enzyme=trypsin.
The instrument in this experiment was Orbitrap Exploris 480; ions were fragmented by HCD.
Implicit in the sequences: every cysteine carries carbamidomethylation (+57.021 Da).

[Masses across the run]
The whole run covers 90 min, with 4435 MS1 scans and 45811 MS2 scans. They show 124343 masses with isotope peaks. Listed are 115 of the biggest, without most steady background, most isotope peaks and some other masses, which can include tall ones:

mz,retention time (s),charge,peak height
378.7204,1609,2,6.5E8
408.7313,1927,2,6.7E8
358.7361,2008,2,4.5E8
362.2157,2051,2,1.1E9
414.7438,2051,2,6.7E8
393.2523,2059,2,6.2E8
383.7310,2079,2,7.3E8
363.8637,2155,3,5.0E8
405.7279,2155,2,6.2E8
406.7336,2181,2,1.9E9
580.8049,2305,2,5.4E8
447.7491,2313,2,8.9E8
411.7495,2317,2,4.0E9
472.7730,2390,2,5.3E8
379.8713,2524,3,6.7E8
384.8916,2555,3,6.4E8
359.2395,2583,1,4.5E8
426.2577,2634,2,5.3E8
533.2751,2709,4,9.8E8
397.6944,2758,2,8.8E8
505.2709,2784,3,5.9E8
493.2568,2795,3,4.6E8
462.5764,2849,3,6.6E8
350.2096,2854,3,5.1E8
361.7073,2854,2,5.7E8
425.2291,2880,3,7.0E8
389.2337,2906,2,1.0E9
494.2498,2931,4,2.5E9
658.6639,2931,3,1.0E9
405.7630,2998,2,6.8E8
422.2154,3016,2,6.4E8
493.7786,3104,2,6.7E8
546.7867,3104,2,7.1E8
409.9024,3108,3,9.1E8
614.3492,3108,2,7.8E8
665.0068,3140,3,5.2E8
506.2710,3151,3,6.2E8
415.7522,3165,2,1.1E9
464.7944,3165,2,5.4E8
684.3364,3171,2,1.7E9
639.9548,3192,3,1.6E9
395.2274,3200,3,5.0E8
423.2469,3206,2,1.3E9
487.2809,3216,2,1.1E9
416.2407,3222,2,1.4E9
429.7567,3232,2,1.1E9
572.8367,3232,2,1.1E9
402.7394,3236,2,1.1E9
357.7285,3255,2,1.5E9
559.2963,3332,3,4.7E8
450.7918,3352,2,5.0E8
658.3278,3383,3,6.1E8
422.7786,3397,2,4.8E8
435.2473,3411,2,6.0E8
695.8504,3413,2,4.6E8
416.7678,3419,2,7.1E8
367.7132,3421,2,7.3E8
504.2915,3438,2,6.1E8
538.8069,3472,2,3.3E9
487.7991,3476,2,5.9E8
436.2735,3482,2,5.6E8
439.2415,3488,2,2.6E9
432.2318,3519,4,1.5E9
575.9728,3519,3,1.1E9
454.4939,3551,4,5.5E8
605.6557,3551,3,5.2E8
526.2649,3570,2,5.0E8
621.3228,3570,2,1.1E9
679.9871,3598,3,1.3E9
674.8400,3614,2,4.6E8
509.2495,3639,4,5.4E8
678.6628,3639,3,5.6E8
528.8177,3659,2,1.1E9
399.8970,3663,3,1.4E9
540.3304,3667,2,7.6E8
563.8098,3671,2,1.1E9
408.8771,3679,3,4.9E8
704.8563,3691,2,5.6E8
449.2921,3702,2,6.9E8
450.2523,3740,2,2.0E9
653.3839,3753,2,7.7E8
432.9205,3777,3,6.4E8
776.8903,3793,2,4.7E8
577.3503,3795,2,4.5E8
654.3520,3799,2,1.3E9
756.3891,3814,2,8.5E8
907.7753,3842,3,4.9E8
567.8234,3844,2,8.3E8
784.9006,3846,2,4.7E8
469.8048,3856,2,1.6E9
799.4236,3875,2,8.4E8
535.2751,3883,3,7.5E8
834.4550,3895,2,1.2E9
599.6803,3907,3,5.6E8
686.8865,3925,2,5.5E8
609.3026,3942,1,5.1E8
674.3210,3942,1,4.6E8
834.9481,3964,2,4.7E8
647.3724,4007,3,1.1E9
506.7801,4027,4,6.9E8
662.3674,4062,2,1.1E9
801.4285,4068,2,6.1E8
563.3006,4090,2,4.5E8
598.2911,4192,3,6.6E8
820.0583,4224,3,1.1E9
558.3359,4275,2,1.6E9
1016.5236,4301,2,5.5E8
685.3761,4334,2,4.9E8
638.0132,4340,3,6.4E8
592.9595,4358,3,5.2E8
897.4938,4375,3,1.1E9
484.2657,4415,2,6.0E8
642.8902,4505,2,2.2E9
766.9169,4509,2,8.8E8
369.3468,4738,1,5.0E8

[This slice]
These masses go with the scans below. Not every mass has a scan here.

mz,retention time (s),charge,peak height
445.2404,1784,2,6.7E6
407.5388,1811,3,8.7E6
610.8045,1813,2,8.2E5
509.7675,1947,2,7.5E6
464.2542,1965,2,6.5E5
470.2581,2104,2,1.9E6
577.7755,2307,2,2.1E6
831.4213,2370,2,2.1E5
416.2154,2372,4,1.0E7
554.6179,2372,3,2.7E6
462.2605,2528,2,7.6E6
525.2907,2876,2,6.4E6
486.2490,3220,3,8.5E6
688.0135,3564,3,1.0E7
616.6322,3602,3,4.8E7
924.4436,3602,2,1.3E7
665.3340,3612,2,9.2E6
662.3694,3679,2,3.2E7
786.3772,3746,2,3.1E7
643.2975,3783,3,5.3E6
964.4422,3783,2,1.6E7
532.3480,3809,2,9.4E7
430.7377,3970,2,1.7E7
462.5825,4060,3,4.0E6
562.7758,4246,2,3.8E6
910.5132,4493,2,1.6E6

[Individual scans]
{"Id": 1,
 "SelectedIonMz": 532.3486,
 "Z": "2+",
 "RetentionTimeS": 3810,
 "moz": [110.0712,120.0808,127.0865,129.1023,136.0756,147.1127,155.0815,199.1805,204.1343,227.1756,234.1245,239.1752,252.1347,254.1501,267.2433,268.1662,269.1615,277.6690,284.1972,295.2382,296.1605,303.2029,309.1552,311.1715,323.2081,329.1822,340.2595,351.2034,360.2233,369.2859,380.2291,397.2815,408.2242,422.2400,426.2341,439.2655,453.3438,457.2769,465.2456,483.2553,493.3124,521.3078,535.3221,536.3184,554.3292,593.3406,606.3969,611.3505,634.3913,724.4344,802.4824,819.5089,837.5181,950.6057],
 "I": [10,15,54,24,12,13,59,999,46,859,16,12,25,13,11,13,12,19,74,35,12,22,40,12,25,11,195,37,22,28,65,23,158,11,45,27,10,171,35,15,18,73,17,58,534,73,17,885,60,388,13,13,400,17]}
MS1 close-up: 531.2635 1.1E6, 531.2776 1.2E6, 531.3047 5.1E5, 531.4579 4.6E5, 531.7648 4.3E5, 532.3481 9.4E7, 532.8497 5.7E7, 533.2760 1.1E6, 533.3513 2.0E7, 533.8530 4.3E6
Marked peaks: y1 +K at 147.1127; y2 +G at 204.1343; y3 +V at 303.2029; y4 +G at 360.2233; y5 +P at 457.2769; y6 +P at 554.3292; y6^2 at 277.6690; y7 +G at 611.3505; y8 +L at 724.4344; y9 +L at 837.5181; y10 +I at 950.6057; b2 +LI at 227.1756; b3 +L at 340.2595; b4 +L at 453.3438; y1-18 at 129.1023; a2 at 199.1805; internal GP-28 at 127.0865; internal GP at 155.0815; internal GPP at 252.1347; internal PGV at 254.1501; internal LGP at 268.1662; internal LLG at 284.1972; internal GPPG at 309.1552; internal PGVG at 311.1715; internal PPGV at 351.2034; internal ILLG at 397.2815; internal PPGVG at 408.2242
Likeliest peptide: LILLGPPGVGK, 0.99

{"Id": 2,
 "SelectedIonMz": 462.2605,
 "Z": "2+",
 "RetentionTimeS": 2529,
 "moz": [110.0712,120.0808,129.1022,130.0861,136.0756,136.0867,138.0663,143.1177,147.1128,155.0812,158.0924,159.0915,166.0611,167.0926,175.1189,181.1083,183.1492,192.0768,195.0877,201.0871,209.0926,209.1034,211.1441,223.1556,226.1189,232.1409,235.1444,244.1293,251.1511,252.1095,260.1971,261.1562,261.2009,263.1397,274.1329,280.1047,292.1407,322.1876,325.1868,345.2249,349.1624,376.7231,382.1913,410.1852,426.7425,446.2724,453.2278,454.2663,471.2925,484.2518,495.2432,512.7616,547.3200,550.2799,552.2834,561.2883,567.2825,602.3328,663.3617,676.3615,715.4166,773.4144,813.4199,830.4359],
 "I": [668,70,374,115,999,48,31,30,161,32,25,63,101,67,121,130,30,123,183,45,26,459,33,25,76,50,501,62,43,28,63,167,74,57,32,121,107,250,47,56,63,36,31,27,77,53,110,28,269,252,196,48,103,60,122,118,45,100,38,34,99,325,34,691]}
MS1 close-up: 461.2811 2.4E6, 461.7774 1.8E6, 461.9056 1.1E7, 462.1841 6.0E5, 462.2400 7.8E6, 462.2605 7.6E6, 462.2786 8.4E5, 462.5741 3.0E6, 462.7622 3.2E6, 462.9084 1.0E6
Marked peaks: y1 +K at 147.1128; y2 +N at 261.1562; y4 +PI at 471.2925; y5 +M at 602.3328; y6 +L at 715.4166; y7^2 +H at 426.7425; b2 +AH at 209.1034; b3 +L at 322.1876; b4 +M at 453.2278; b5 +P at 550.2799; b6 +I at 663.3617; y1-18 at 129.1022; y1-17 at 130.0861; y2-17 at 244.1293; y4-17 at 454.2663; a2 at 181.1083; internal PIN at 325.1868; internal HLM at 382.1913; imm. H at 110.0712
Likeliest peptide: AHLMPINK, 0.99
Apparently also in the isolation window: VYPGHGPETTIGR, charge 3, m/z 461.91; its peaks: y1 at 175.1189; y2 at 232.1409; b2 at 263.1397; y3 at 345.2249; y4 at 446.2724; y5 at 547.3200; y6 at 676.3615; y7 at 773.4144; y8 at 830.4359

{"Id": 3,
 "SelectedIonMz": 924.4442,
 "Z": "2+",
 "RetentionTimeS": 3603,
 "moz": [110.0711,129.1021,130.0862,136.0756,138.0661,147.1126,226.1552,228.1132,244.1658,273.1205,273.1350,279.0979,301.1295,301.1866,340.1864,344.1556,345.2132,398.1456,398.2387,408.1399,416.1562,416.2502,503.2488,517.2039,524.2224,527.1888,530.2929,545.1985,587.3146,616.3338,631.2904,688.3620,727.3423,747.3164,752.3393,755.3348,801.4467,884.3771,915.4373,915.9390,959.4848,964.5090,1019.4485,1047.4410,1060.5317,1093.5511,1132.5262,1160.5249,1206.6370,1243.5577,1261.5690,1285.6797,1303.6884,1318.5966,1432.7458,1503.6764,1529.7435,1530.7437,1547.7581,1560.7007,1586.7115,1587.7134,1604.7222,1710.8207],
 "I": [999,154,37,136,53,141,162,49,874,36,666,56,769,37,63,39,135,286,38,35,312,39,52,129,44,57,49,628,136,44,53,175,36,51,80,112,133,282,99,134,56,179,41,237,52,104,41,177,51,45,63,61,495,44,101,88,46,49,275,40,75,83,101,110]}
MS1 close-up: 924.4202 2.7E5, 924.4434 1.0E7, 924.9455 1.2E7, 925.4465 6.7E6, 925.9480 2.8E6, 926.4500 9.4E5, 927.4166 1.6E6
Marked peaks: y1 +K at 147.1126; y2 +P at 244.1658; y3 +T at 345.2132; y4 +A at 416.2502; y5 +N at 530.2929; y6 +G at 587.3146; y7 +T at 688.3620; y8 +L at 801.4467; y9 +Y at 964.5090; y10 +E at 1093.5511; y11 +L at 1206.6370; y12 +P at 1303.6884; y14 +DE at 1547.7581; y15 +Y at 1710.8207; b2 +HY at 301.1295; b3 +D at 416.1562; b4 +E at 545.1985; b6 +PL at 755.3348; b7 +E at 884.3771; b8 +Y at 1047.4410; b8^2 at 524.2224; b9 +L at 1160.5249; b10 +T at 1261.5690; b10^2 at 631.2904; b11 +G at 1318.5966; b13 +NA at 1503.6764; b13^2 at 752.3393; b14 +T at 1604.7222; y1-18 at 129.1021; y1-17 at 130.0862; y2-18 at 226.1552; y4-18 at 398.2387; y12-18 at 1285.6797; y14-18 at 1529.7435; y14-17 at 1530.7437; b3-18 at 398.1456; b4-18 at 527.1888; b10-18 at 1243.5577; b14-18 at 1586.7115; a2 at 273.1350; a4 at 517.2039; a6 at 727.3423; a8 at 1019.4485; a9 at 1132.5262; precursor-18^2 at 915.4373; precursor-17^2 at 915.9390; internal TGN at 273.1205; internal YD at 279.0979; internal EPL at 340.1864; internal TGNA at 344.1556; internal YDE at 408.1399; internal PLEY at 503.2488; internal PLEYL at 616.3338; imm. H at 110.0711; imm. Y at 136.0756; b14-18 13C at 1587.7134
Likeliest peptide: HYDEPLEYLTGNATPK, 0.99

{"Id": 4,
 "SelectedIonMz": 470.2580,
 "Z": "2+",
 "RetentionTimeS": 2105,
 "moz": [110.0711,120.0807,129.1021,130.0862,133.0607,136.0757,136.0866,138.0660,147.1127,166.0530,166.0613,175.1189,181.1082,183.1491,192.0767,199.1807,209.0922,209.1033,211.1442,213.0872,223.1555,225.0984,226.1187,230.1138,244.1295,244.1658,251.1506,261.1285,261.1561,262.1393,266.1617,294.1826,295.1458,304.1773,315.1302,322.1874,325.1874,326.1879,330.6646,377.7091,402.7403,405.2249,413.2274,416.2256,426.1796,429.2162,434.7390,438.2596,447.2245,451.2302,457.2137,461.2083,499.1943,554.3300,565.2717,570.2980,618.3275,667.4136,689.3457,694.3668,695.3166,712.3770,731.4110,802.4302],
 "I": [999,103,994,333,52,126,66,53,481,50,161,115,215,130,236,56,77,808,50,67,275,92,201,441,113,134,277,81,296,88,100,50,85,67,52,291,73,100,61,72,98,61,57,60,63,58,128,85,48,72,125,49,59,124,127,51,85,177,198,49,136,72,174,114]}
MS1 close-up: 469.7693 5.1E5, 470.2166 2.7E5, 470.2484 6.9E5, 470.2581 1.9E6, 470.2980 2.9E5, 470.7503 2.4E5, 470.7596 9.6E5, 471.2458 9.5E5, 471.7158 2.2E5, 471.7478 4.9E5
Compared with scan 2, the neutral mass is about 16.00 Da heavier. Recurring here: scan 2's b2, b3, y1 and y2. Shifted by that mass, divided by the ion's charge: that scan's y5 to 618.3275, y6 to 731.4110, y7^2 to 434.7390.
Marked peaks: y1 +K at 147.1127; y2 +N at 261.1561; y5 +M(ox)PI at 618.3275; y6 +L at 731.4110; y7^2 +H at 434.7390; b2 +AH at 209.1033; b3 +L at 322.1874; y1-18 at 129.1021; y1-17 at 130.0862; y2-17 at 244.1295; y5-64 at 554.3300; y6-64 at 667.4136; y7-64^2 at 402.7403; b3-18 at 304.1773; b4-64 at 405.2249; a2 at 181.1082; precursor-64^2 at 438.2596; internal PIN at 325.1874; imm. H at 110.0711
Likeliest peptide: AHLM(ox)PINK, 0.99
Apparently also in the isolation window: HLAENLDK, charge 2, m/z 470.25; its peaks: b2 at 251.1506; y2 at 262.1393; b4 at 451.2302; b5 at 565.2717; y6 at 689.3457; y7 at 802.4302

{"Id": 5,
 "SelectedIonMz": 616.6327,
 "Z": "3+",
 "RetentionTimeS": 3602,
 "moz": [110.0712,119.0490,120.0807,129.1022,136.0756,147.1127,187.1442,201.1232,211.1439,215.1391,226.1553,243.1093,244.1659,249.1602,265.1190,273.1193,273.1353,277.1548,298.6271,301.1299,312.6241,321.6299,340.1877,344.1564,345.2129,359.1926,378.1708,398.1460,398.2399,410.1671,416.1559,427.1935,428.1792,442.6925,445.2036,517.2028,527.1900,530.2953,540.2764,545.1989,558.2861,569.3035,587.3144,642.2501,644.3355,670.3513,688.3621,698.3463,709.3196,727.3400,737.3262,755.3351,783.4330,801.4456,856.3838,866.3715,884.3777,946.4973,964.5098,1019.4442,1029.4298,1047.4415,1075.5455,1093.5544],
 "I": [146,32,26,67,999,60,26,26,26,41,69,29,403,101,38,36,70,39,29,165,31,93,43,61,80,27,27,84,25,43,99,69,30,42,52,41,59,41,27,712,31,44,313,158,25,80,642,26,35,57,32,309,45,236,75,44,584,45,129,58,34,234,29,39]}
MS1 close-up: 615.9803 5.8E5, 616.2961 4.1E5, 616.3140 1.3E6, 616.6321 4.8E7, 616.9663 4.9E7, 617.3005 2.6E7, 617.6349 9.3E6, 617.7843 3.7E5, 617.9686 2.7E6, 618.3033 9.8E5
Same neutral mass as scan 3, at another charge and at about the same time. The peaks in common include that scan's y2, y3, y5, y6, y7, y8, y9 and y10.
Marked peaks: y1 +K at 147.1127; y2 +P at 244.1659; y3 +T at 345.2129; y5 +NA at 530.2953; y6 +G at 587.3144; y7 +T at 688.3621; y8 +L at 801.4456; y9 +Y at 964.5098; y10 +E at 1093.5544; b2 +HY at 301.1299; b3 +D at 416.1559; b4 +E at 545.1989; b5 +P at 642.2501; b5^2 at 321.6299; b6 +L at 755.3351; b6^2 at 378.1708; b7 +E at 884.3777; b7^2 at 442.6925; b8 +Y at 1047.4415; y1-18 at 129.1022; y2-18 at 226.1553; y4-18 at 398.2399; y6-18 at 569.3035; y7-18 at 670.3513; y8-18 at 783.4330; y9-18 at 946.4973; y10-18 at 1075.5455; b3-18 at 398.1460; b4-18 at 527.1900; b5-18^2 at 312.6241; b6-18 at 737.3262; b7-18 at 866.3715; b8-18 at 1029.4298; a2 at 273.1353; a4 at 517.2028; a6 at 727.3400; a7 at 856.3838; a8 at 1019.4442; internal LT-28 at 187.1442; internal PL at 211.1439; internal LT at 215.1391; internal GNA at 243.1093; internal YL-28 at 249.1602; internal TGN at 273.1193; internal YL at 277.1548; internal EPL at 340.1877; internal TGNA at 344.1564; imm. H at 110.0712; imm. Y at 136.0756
Likeliest peptide: HYDEPLEYLTGNATPK, 0.99

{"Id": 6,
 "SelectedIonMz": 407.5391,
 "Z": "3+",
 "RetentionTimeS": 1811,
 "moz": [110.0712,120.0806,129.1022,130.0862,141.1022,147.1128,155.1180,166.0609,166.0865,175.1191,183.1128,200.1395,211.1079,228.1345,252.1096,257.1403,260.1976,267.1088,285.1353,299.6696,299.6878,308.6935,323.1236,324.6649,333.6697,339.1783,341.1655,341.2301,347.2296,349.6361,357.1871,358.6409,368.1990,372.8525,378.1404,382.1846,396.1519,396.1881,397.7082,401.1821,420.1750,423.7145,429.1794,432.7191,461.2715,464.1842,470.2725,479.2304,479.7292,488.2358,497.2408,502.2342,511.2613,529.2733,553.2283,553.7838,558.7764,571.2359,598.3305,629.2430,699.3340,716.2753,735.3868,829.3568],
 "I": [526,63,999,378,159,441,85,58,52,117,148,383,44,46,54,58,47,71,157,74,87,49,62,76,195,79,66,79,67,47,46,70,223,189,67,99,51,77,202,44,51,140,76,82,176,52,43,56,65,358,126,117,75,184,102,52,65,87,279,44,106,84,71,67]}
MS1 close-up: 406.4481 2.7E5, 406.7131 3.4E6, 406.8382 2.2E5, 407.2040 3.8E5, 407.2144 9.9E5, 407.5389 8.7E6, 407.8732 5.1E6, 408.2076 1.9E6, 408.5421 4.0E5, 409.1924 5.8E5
Marked peaks: y1 +K at 147.1128; y2 +L at 260.1976; y3 +S at 347.2296; y4 +N at 461.2715; y5 +H at 598.3305; y5^2 at 299.6696; y6 +H at 735.3868; y6^2 at 368.1990; y7^2 +E at 432.7191; y8^2 +E at 497.2408; y9^2 +L at 553.7838; b2 +NL at 228.1345; y1-18 at 129.1022; y1-17 at 130.0862; y7-18^2 at 423.7145; y8-18^2 at 488.2358; b2-17 at 211.1079; b7-17^2 at 429.1794; a2 at 200.1395; internal HN at 252.1096; internal EH at 267.1088; internal EEH-18 at 378.1404; internal EEH at 396.1519; imm. H at 110.0712
Likeliest peptide: NLEEHHNSLK, 0.99

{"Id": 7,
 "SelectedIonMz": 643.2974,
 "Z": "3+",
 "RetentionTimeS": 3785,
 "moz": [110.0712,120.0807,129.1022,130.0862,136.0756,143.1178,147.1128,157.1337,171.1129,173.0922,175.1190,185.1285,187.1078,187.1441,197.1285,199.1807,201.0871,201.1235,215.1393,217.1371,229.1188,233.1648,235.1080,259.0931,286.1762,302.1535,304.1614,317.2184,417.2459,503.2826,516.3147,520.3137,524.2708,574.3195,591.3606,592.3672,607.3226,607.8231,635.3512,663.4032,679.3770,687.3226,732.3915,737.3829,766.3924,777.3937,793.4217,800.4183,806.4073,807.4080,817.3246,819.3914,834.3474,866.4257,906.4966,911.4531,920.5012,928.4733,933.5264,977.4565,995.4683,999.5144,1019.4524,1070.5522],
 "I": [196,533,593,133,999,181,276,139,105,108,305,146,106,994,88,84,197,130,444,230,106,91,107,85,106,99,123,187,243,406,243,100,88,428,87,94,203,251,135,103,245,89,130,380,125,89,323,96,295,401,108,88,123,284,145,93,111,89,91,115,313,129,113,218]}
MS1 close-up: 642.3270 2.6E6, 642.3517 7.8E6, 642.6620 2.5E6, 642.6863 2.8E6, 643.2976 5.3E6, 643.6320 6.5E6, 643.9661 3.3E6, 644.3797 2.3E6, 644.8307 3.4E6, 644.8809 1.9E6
Marked peaks: y1 +K at 147.1128; y3 +GL at 317.2184; y5 +GE at 503.2826; y6 +A at 574.3195; y7 +Y at 737.3829; y8 +E at 866.4257; y9 +E at 995.4683; b3 +MGL at 302.1535; b8 at 834.3474; y1-18 at 129.1022; y1-17 at 130.0862; y9-18 at 977.4565; b8-17 at 817.3246; imm. Y at 136.0756
Likeliest peptide: MGLMNSEAVEEYAGEGLK, 0.99

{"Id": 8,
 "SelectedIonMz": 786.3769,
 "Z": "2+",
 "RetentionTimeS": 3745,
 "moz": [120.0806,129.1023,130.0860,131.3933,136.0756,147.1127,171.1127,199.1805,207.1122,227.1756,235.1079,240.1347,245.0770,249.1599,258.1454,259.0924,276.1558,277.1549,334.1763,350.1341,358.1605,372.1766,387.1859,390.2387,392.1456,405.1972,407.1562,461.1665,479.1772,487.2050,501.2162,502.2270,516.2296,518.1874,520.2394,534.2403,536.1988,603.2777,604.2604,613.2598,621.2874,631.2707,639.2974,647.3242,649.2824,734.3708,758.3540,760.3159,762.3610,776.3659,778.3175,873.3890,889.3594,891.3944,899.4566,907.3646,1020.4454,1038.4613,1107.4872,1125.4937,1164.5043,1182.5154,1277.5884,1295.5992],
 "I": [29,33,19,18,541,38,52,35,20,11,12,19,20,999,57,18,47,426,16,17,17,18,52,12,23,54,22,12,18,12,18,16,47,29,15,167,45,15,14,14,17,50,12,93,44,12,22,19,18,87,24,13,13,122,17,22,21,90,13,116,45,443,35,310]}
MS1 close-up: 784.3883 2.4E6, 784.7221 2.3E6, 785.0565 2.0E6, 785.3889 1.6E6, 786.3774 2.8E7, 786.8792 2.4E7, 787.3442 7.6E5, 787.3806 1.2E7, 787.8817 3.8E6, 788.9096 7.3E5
Marked peaks: y1 +K at 147.1127; y2 +E at 276.1558; y3 +E at 405.1972; y4 +E at 534.2403; y5 +I at 647.3242; y6 +E at 776.3659; y7 +D at 891.3944; y8 +F at 1038.4613; y9 +S at 1125.4937; y10 +G at 1182.5154; y11 +I at 1295.5992; b2 +YI at 277.1549; b3 +I at 390.2387; y1-18 at 129.1023; y1-17 at 130.0860; y2-18 at 258.1454; y3-18 at 387.1859; y4-18 at 516.2296; y6-18 at 758.3540; y7-18 at 873.3890; y8-18 at 1020.4454; y9-18 at 1107.4872; y10-18 at 1164.5043; y11-18 at 1277.5884; y11-18^2 at 639.2974; a2 at 249.1599; internal IG at 171.1127; internal II-28 at 199.1805; internal SF-28 at 207.1122; internal II at 227.1756; internal SF at 235.1079; internal DE at 245.0770; internal EE at 259.0924; internal SFD at 350.1341; internal DEI at 358.1605; internal EIE at 372.1766; internal FDE at 392.1456; internal GSFD at 407.1562; internal SFDE at 479.1772; internal DEIE at 487.2050; internal EIEE at 501.2162; imm. F at 120.0806; imm. Y at 136.0756
Likeliest peptide: YIIGSFDEIEEEK, 0.99

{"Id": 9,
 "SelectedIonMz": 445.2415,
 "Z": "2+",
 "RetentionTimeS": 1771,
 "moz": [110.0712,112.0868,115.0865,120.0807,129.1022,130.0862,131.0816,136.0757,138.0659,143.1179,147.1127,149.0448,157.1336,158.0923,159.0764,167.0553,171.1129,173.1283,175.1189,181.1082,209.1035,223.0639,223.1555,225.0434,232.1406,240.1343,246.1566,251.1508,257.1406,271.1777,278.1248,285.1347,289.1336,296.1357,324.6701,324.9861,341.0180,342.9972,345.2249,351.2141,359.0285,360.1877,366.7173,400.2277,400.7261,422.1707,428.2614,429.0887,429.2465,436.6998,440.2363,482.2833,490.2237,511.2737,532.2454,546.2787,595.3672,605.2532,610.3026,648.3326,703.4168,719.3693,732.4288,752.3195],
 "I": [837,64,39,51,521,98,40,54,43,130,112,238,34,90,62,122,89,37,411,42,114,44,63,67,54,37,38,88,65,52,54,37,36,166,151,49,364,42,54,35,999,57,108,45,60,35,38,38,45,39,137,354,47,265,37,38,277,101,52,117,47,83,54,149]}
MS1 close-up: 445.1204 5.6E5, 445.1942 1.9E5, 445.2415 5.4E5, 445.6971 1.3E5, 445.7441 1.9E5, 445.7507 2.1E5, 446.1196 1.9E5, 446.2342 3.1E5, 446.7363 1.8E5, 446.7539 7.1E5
Marked peaks: y1 +R at 175.1189; y4 +GAH at 440.2363; y5 +A at 511.2737; y6 +H at 648.3326; y6^2 at 324.6701; y7 +A at 719.3693; y7^2 at 360.1877; b2 +GI at 171.1129; y1-17 at 158.0923; a2 at 143.1179; imm. H at 110.0712; imm. R-17 at 112.0868
Likeliest peptide: GIAHAGAHR, 0.98

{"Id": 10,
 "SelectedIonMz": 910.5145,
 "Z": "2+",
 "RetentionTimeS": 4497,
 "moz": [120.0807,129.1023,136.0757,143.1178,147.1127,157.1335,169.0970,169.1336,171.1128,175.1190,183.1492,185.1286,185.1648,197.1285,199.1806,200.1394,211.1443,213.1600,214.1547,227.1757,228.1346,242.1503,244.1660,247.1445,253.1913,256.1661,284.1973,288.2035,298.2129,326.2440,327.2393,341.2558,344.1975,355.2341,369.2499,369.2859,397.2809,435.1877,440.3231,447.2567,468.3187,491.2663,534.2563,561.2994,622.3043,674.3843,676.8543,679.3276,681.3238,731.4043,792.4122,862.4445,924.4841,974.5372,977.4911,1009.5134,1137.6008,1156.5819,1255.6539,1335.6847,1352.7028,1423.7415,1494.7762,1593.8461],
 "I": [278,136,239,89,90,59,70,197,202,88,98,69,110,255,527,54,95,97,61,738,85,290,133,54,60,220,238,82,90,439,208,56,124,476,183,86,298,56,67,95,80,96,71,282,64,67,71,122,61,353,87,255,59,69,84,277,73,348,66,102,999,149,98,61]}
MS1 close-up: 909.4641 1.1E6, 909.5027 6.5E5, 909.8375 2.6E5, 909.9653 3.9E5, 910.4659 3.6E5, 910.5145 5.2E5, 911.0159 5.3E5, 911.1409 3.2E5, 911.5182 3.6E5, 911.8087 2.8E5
Marked peaks: y1 +K at 147.1127; y4 +AQT at 447.2567; y5 +N at 561.2994; y6 +I at 674.3843; y7 +G at 731.4043; y8 +M at 862.4445; y9 +F at 1009.5134; y10 +F at 1156.5819; y11 +V at 1255.6539; y12 +P at 1352.7028; y12^2 at 676.8543; y13 +A at 1423.7415; y14 +A at 1494.7762; y15 +V at 1593.8461; b2 +II at 227.1757; b3 +V at 326.2440; b4 +A at 397.2809; b5 +A at 468.3187; y1-18 at 129.1023; y12-17 at 1335.6847; a2 at 199.1806; a4 at 369.2859; a5 at 440.3231; internal VA-28 at 143.1178; internal AP at 169.0970; internal PV-28 at 169.1336; internal VA at 171.1128; internal IV-28 at 185.1648; internal PV at 197.1285; internal IN-28 at 200.1394; internal IV at 213.1600; internal IN at 228.1346; internal VAA at 242.1503; internal VF at 247.1445; internal IVA at 284.1973; internal PVF at 344.1975; internal IVAA at 355.2341; internal PVFF at 491.2663; internal PVFFM at 622.3043; internal PVFFMG at 679.3276; imm. F at 120.0807
Likeliest peptide: IIVAAPVFFMGINAQTK, 0.99

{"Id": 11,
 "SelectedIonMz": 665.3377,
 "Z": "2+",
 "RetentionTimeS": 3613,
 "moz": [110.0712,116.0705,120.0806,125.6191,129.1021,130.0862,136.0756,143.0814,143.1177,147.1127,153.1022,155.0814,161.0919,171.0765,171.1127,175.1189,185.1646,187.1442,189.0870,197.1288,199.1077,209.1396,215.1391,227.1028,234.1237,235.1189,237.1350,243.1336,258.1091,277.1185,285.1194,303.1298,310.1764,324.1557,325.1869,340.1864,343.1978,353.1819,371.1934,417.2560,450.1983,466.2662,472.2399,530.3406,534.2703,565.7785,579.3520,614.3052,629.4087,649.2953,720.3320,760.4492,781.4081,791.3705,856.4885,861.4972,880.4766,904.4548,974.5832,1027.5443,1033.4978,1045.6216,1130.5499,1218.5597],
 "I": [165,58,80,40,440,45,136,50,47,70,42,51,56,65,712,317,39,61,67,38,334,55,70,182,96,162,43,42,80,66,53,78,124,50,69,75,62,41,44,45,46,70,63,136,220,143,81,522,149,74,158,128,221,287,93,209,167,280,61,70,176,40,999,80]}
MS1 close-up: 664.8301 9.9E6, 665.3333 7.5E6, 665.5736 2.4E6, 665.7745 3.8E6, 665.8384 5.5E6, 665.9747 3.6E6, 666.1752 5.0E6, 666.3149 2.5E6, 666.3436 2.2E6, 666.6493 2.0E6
Marked peaks: y1 +K at 147.1127; y2 +Y at 310.1764; y4 +GV at 466.2662; y5 +L at 579.3520; y7 +SD at 781.4081; y8 +V at 880.4766; y9 +F at 1027.5443; b2 +ST at 189.0870; b3 +N at 303.1298; b4 +F at 450.1983; y1-18 at 129.1021; y1-17 at 130.0862; b2-18 at 171.0765; b3-18 at 285.1194; a2 at 161.0919; imm. F at 120.0806; imm. Y at 136.0756
Likeliest peptide: STNFVSDLGVYK, 0.99

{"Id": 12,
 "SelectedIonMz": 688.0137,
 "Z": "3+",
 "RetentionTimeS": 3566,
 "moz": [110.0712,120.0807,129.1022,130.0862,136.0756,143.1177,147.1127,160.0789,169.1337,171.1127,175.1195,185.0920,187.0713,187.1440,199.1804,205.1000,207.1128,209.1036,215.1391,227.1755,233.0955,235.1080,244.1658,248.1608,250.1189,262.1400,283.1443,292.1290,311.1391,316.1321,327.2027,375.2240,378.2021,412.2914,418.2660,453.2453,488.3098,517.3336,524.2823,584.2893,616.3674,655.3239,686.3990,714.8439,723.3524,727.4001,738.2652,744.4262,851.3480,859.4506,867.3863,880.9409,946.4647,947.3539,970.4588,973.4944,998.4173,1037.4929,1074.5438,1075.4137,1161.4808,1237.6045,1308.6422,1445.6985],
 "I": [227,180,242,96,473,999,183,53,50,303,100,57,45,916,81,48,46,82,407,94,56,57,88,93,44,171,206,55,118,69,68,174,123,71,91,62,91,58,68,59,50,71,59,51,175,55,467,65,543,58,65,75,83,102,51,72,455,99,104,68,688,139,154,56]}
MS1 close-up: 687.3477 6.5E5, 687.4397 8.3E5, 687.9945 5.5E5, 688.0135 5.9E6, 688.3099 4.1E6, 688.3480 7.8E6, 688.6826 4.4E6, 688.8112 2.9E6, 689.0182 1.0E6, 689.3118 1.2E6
Marked peaks: y1 +K at 147.1127; y2 +D at 262.1400; y3 +L at 375.2240; y4 +I at 488.3098; y5 +Q at 616.3674; y6 +Q at 744.4262; y7 +D at 859.4506; y8 +N at 973.4944; y9 +T at 1074.5438; y10 +Y at 1237.6045; y11 +A at 1308.6422; y12 +H at 1445.6985; y12^2 at 723.3524; y15^2 +TTI at 880.9409; y16^2 +M at 946.4647; b2 +GL at 171.1127; y1-18 at 129.1022; y1-17 at 130.0862; y6-17 at 727.4001; a2 at 143.1177; internal TTIH at 453.2453; imm. H at 110.0712; imm. Y at 136.0756
Likeliest peptide: GLMTTIHAYTNDQQILDK, 0.99

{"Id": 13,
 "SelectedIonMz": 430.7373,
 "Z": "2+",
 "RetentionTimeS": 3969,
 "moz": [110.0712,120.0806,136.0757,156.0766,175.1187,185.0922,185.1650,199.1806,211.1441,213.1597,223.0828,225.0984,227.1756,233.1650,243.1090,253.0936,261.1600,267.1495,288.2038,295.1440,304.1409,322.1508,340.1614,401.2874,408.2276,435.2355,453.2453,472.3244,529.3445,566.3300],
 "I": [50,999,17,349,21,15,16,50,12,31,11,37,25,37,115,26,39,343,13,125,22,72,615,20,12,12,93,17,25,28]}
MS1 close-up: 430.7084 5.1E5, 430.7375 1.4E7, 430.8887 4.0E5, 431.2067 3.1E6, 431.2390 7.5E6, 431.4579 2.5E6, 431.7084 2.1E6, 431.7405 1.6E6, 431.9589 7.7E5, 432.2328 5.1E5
Marked peaks: y1 +H at 156.0766; y2 +S at 243.1090; y3 +P at 340.1614; y4 +I at 453.2453; y5 +L at 566.3300; b2 +FF at 295.1440; b3 +L at 408.2276; y2-18 at 225.0984; y3-18 at 322.1508; y4-18 at 435.2355; a2 at 267.1495; internal PS at 185.0922; internal LI-28 at 199.1806; internal IP at 211.1441; internal LI at 227.1756; internal FL-28 at 233.1650; internal FL at 261.1600; imm. H at 110.0712; imm. F at 120.0806
Likeliest peptide: FFLIPSH, 0.98

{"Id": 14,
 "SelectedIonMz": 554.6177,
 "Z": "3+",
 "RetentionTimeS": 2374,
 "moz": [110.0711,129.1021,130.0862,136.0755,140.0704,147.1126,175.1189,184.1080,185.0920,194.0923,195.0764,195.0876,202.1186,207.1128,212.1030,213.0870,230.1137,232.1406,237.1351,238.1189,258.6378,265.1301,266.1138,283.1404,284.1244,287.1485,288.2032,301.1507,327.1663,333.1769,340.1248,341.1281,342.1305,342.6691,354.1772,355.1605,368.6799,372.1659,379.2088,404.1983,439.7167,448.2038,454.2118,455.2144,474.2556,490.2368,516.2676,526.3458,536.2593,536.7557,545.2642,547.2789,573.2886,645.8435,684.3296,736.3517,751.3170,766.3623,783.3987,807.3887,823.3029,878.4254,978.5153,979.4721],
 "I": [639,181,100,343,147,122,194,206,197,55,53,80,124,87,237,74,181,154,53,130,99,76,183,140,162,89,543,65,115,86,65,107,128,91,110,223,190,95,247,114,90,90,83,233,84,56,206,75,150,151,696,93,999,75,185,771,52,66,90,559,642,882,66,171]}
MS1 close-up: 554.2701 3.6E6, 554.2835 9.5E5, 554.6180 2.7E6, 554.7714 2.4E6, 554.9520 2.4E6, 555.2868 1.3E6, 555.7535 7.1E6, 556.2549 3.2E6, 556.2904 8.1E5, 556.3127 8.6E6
Marked peaks: y1 +K at 147.1126; y3 +GE at 333.1769; y4 +D at 448.2038; y6 +HV at 684.3296; y6^2 at 342.6691; y7 +V at 783.3987; y12^2 at 645.8435; b3 +AYH at 372.1659; b7 at 766.3623; b9 +LV at 978.5153; y1-18 at 129.1021; y1-17 at 130.0862; a2 at 207.1128; imm. H at 110.0711; imm. Y at 136.0755
Likeliest peptide: AYHHGTVLVHVDGEK, 0.99

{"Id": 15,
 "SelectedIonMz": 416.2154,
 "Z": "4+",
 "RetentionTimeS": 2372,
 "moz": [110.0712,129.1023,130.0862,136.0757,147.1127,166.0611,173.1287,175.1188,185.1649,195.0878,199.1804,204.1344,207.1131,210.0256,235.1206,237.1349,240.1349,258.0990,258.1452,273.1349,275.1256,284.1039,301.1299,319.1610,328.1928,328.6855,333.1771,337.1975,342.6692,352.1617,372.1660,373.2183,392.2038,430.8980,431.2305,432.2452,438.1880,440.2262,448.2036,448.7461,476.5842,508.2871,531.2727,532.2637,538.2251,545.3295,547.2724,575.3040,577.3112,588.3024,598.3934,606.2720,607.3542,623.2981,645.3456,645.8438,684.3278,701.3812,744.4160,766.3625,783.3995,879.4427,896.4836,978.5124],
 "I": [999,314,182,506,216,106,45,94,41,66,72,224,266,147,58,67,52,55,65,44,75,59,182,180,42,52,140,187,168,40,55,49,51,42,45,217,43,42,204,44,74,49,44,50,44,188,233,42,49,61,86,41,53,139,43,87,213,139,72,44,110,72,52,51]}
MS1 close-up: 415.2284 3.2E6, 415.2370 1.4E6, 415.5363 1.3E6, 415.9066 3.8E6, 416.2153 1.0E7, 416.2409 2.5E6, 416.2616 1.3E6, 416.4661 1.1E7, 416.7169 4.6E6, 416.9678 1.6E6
Same neutral mass as scan 14, in a different charge state and at about the same time. Recurring here: scan 14's b9, y1, y3, y4, y6, y6^2, y7 and y12^2.
Marked peaks: y1 +K at 147.1127; y3 +GE at 333.1771; y4 +D at 448.2036; y5 +V at 547.2724; y6 +H at 684.3278; y6^2 at 342.6692; y7 +V at 783.3995; y7^2 at 392.2038; y8 +L at 896.4836; y8^2 at 448.7461; y11^2 +GTV at 577.3112; y12^2 +H at 645.8438; y12^3 at 430.8980; y13^3 +H at 476.5842; b3 +AYH at 372.1660; b7 at 766.3625; b8 +L at 879.4427; b8^2 at 440.2262; b9 +V at 978.5124; y1-18 at 129.1023; y1-17 at 130.0862; y2-18 at 258.1452; a2 at 207.1131; internal HG at 195.0878; internal VH at 237.1349; internal YH-28 at 273.1349; internal HH at 275.1256; internal YH at 301.1299; internal HVD at 352.1617; internal YHH at 438.1880; imm. H at 110.0712; imm. Y at 136.0757; y12^3 13C at 431.2305
Likeliest peptide: AYHHGTVLVHVDGEK, 0.99
Apparently also in the isolation window: KKDESIIIDGK, charge 3, m/z 415.91; its peaks: y2 at 204.1344; y3 at 319.1610; y4 at 432.2452; y5 at 545.3295; b5 at 588.3024; b6 at 701.3812

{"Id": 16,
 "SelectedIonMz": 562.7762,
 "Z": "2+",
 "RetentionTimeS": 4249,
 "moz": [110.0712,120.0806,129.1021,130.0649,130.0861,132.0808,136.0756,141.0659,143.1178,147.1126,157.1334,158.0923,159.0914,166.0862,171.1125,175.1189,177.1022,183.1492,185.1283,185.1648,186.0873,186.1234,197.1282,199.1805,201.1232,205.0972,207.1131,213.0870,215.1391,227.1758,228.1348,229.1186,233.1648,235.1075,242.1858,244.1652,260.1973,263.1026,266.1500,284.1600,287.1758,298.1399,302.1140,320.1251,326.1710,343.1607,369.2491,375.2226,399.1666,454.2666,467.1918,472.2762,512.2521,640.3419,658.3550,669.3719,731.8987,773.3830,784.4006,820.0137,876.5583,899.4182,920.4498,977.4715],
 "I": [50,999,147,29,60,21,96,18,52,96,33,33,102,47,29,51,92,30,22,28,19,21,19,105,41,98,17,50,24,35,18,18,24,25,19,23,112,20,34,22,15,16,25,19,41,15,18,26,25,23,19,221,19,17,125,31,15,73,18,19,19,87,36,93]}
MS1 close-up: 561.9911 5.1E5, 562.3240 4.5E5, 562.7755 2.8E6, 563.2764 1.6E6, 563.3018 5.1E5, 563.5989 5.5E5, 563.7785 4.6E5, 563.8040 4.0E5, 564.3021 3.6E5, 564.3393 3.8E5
Marked peaks: y1 +K at 147.1126; y2 +L at 260.1973; y3 +D at 375.2226; y4 +P at 472.2762; y5 +W at 658.3550; y6 +D at 773.3830; y7 +F at 920.4498; y8 +G at 977.4715; b2 +FG at 205.0972; b4 +FD at 467.1918; y1-18 at 129.1021; y1-17 at 130.0861; y2-18 at 242.1858; y4-18 at 454.2666; y5-18 at 640.3419; a2 at 177.1022; internal DL-28 at 201.1232; internal PD at 213.0870; internal DL at 229.1186; internal FD-28 at 235.1075; internal FD at 263.1026; internal DW at 302.1140; internal GFD at 320.1251; internal PDL at 326.1710; internal DWP at 399.1666; internal WPDL at 512.2521; imm. F at 120.0806; imm. W at 159.0914
Likeliest peptide: FGFDWPDLK, 0.99

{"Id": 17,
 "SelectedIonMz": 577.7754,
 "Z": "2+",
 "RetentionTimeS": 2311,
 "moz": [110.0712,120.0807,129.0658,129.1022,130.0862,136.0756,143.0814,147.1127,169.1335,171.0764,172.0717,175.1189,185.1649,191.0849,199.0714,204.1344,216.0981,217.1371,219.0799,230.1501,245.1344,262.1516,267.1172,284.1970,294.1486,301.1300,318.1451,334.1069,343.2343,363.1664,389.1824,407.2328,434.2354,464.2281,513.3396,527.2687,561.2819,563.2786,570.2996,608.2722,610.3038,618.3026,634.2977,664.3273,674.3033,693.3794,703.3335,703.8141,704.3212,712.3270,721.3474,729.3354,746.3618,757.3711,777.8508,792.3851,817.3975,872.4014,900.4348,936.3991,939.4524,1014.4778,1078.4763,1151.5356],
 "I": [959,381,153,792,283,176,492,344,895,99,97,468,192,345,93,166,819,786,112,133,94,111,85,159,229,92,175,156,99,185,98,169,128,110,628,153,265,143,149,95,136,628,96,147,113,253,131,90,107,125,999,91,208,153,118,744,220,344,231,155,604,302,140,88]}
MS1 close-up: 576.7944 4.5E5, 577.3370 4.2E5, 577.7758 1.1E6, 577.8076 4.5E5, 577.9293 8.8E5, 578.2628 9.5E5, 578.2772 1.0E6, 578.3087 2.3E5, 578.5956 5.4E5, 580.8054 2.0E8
Marked peaks: y1 +R at 175.1189; y2 +S at 262.1516; y4 +TA at 434.2354; y5 +E at 563.2786; y6 +T at 664.3273; y7 +G at 721.3474; y8 +A at 792.3851; y9 +F at 939.4524; b2 +TN at 216.0981; b3 +F at 363.1664; y7-18 at 703.3335; y7-17 at 704.3212; b2-17 at 199.0714; imm. F at 120.0807
Likeliest peptide: TNFAGTETASR, 0.99
Apparently also in the isolation window: IMNGTHNM(ox)AQGPAMSR, charge 3, m/z 577.93; its peaks: y4 at 464.2281; y5 at 561.2819; y6 at 618.3026; y7 at 746.3618; y8 at 817.3975; y10 at 1078.4763

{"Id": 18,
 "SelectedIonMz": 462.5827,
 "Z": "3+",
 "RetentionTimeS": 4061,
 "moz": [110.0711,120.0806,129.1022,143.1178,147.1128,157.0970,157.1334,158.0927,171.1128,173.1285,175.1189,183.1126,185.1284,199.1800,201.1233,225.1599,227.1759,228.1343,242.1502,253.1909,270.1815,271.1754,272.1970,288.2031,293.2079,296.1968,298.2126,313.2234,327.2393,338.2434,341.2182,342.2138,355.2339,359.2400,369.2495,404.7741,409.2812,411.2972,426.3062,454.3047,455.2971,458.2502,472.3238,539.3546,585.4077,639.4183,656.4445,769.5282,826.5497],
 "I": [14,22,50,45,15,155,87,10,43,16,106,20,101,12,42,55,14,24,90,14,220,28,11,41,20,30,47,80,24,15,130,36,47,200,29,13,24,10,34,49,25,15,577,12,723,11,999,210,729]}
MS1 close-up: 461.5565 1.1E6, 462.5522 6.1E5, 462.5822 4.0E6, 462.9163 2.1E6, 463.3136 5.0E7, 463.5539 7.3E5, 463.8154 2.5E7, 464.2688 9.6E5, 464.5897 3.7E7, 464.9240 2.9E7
Marked peaks: y1 +K at 147.1128; y7^2 at 458.2502; y1-18 at 129.1022; a2 at 201.1233; imm. H at 110.0711; imm. F at 120.0806
Likeliest peptide: DLEIHFLELEK, 0.60
Apparently also in the isolation window: VGLAILAIR, charge 2, m/z 463.31; its peaks: b2 at 157.0970; y1 at 175.1189; b3 at 270.1815; y2 at 288.2031; b4 at 341.2182; y3 at 359.2400; b5 at 454.3047; y4 at 472.3238; y5 at 585.4077; y6 at 656.4445; y7 at 769.5282; y8 at 826.5497

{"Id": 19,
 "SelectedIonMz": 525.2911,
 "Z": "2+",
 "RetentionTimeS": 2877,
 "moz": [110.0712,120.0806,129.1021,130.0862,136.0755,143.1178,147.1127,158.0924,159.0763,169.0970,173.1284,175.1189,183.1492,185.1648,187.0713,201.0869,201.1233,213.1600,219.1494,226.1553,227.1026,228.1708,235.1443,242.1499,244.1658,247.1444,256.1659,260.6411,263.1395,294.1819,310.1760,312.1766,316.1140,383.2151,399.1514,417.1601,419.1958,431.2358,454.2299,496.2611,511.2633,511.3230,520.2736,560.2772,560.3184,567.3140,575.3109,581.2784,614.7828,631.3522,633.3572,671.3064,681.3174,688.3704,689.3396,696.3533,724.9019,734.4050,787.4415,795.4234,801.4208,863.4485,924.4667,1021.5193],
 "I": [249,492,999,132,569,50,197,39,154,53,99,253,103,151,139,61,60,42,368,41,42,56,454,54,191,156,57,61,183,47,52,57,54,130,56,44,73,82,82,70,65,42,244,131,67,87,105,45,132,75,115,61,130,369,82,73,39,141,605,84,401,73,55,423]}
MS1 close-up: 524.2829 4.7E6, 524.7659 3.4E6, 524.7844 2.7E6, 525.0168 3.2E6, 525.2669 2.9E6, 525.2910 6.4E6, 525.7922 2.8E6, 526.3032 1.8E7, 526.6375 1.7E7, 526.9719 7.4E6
Marked peaks: y1 +R at 175.1189; y5 at 560.3184; y6 +A at 631.3522; y7 +G at 688.3704; y8 +V at 787.4415; b2 +YV at 263.1395; y1-17 at 158.0924; a2 at 235.1443; internal AGI at 242.1499; internal VVG at 256.1659; imm. Y at 136.0755
Likeliest peptide: YVVGAGINTR, 0.99

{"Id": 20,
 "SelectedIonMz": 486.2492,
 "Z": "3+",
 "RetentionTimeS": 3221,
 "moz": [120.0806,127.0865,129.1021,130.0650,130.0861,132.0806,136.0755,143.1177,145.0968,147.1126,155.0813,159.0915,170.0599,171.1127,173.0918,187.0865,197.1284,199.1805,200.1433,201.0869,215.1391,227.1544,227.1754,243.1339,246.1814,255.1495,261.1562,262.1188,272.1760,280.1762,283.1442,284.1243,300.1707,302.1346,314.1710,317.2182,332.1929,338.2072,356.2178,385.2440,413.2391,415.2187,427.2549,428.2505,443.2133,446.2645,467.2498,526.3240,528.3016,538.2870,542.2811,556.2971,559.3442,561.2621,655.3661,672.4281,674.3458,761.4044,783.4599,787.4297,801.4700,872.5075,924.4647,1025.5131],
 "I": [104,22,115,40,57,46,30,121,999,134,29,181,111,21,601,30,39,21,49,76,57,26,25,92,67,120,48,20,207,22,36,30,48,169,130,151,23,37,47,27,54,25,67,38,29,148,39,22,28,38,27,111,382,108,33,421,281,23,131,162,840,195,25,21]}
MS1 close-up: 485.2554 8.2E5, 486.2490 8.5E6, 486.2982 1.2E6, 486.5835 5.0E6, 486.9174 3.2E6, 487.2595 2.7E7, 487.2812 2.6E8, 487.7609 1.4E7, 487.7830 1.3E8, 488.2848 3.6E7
Marked peaks: y1 +K at 147.1126; y6 at 761.4044; y7 +Y at 924.4647; y8 +T at 1025.5131; b2 +GL at 171.1127; y1-18 at 129.1021; y1-17 at 130.0861; b3-18 at 300.1707; a2 at 143.1177; imm. F at 120.0806; imm. Y at 136.0755
Likeliest peptide: GLFNTYEEEVKK, 0.75

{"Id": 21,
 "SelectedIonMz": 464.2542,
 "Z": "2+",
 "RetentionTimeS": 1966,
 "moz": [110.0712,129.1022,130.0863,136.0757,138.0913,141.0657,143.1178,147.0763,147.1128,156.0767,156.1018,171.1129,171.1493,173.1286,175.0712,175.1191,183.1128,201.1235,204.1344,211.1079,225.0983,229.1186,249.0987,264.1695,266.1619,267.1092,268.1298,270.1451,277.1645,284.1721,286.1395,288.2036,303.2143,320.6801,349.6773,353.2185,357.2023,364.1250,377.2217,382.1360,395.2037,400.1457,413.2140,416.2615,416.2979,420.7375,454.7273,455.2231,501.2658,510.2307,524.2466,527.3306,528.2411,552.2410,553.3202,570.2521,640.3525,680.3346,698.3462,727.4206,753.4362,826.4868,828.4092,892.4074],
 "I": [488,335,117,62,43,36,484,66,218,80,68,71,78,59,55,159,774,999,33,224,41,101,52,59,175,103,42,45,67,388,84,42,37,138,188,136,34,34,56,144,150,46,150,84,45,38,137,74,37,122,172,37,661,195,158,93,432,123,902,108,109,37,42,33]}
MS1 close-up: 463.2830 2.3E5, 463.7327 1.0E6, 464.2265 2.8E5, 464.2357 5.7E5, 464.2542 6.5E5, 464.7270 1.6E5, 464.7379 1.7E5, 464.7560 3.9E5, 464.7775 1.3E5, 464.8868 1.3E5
Marked peaks: y1 +R at 175.1191; y2 +L at 288.2036; y3 +Q at 416.2615; y4 +H at 553.3202; y4^2 at 277.1645; y5 +S at 640.3525; y5^2 at 320.6801; y6 +I at 753.4362; y6^2 at 377.2217; y7^2 +S at 420.7375; b2 +SS at 175.0712; b3-18 at 270.1451; a2 at 147.0763; imm. H at 110.0712
Likeliest peptide: SSISHQLR, 0.99

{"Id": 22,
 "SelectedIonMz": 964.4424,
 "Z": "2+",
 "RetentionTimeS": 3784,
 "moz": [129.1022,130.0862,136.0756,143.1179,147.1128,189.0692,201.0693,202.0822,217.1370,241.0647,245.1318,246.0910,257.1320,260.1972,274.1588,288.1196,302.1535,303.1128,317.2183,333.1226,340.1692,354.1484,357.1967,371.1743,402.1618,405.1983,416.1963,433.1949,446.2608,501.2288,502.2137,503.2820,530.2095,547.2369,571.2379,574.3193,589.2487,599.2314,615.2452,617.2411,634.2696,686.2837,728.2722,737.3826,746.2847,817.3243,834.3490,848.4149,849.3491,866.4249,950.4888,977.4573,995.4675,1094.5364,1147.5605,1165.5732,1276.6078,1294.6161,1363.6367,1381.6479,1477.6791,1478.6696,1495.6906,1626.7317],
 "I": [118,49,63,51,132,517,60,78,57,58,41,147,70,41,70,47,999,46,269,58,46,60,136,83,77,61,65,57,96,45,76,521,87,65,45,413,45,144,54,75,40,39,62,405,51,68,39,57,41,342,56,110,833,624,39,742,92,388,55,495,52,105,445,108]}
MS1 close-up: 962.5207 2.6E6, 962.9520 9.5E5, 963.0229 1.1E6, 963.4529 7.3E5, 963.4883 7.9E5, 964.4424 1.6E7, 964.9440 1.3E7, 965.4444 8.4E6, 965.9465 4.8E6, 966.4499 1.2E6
Same neutral mass as scan 7, in a different charge state and at about the same time. Recurring here: that scan's b8, y1, y3, y5, y6, y7, y8 and y9.
Marked peaks: y1 +K at 147.1128; y2 +L at 260.1972; y3 +G at 317.2183; y4 +E at 446.2608; y5 +G at 503.2820; y6 +A at 574.3193; y7 +Y at 737.3826; y8 +E at 866.4249; y9 +E at 995.4675; y10 +V at 1094.5364; y11 +A at 1165.5732; y12 +E at 1294.6161; y13 +S at 1381.6479; y14 +N at 1495.6906; y15 +M at 1626.7317; b2 +MG at 189.0692; b3 +L at 302.1535; b4 +M at 433.1949; b5 +N at 547.2369; b6 +S at 634.2696; b8 +EA at 834.3490; y1-18 at 129.1022; y1-17 at 130.0862; y8-18 at 848.4149; y9-18 at 977.4573; y11-18 at 1147.5605; y12-18 at 1276.6078; y13-18 at 1363.6367; y14-18 at 1477.6791; y14-17 at 1478.6696; b5-17 at 530.2095; b6-17 at 617.2411; b7-17 at 746.2847; b8-17 at 817.3243; a3 at 274.1588; a4 at 405.1983; internal NS at 202.0822; internal LM-28 at 217.1370; internal LM at 245.1318; internal MN at 246.0910; internal SEA at 288.1196; internal MNS at 333.1226; internal NSEA at 402.1618; internal GLMN at 416.1963; imm. Y at 136.0756
Likeliest peptide: MGLMNSEAVEEYAGEGLK, 0.99

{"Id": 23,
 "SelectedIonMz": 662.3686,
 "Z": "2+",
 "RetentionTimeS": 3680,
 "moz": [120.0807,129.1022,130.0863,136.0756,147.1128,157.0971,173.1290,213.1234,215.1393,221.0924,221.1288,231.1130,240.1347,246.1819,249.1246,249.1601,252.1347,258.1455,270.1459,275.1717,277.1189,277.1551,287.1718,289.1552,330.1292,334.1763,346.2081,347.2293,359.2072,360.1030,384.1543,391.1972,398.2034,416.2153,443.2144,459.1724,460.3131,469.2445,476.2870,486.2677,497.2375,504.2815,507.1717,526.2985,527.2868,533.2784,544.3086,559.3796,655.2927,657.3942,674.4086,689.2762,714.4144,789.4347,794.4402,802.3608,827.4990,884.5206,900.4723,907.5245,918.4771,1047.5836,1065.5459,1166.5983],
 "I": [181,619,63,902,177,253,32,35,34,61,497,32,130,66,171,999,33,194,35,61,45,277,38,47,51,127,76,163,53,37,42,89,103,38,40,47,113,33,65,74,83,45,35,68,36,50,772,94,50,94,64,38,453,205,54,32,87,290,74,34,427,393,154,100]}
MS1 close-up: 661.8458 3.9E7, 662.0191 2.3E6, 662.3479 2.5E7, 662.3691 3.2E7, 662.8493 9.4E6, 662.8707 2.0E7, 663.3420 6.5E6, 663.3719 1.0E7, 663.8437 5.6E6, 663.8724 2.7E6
Marked peaks: y1 +K at 147.1128; y2 +Q at 275.1717; y3 +A at 346.2081; y5 +PT at 544.3086; y6 +L at 657.3942; y7 +G at 714.4144; y8 +I at 827.4990; y9 +G at 884.5206; y10 +Y at 1047.5836; b2 +YI at 277.1551; b4 +YG at 497.2375; y1-18 at 129.1022; y1-17 at 130.0863; y2-17 at 258.1455; y5-18 at 526.2985; y5-17 at 527.2868; a2 at 249.1601; a4 at 469.2445; internal YG at 221.0924; internal PTA-18 at 252.1347; internal PTA at 270.1459; internal IYG at 334.1763; internal YGIG at 391.1972; internal PTAQ at 398.2034; imm. Y at 136.0756
Likeliest peptide: YIYGIGLPTAQK, 0.99

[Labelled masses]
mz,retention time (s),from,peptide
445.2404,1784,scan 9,GIAHAGAHR
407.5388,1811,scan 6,NLEEHHNSLK
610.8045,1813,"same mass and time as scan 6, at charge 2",NLEEHHNSLK
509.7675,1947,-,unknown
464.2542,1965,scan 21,SSISHQLR
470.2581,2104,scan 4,AHLM(ox)PINK
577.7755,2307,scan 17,TNFAGTETASR
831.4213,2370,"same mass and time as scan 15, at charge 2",AYHHGTVLVHVDGEK
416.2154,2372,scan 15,AYHHGTVLVHVDGEK
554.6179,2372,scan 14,AYHHGTVLVHVDGEK
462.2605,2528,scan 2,AHLMPINK
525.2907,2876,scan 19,YVVGAGINTR
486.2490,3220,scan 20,GLFNTYEEEVKK (uncertain)
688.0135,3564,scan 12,GLMTTIHAYTNDQQILDK
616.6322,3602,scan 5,HYDEPLEYLTGNATPK
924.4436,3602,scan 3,HYDEPLEYLTGNATPK
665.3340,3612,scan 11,STNFVSDLGVYK
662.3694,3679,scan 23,YIYGIGLPTAQK
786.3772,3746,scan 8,YIIGSFDEIEEEK
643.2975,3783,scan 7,MGLMNSEAVEEYAGEGLK
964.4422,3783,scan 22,MGLMNSEAVEEYAGEGLK
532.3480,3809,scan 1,LILLGPPGVGK
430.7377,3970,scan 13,FFLIPSH
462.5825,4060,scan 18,DLEIHFLELEK (uncertain)
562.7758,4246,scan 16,FGFDWPDLK
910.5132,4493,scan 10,IIVAAPVFFMGINAQTK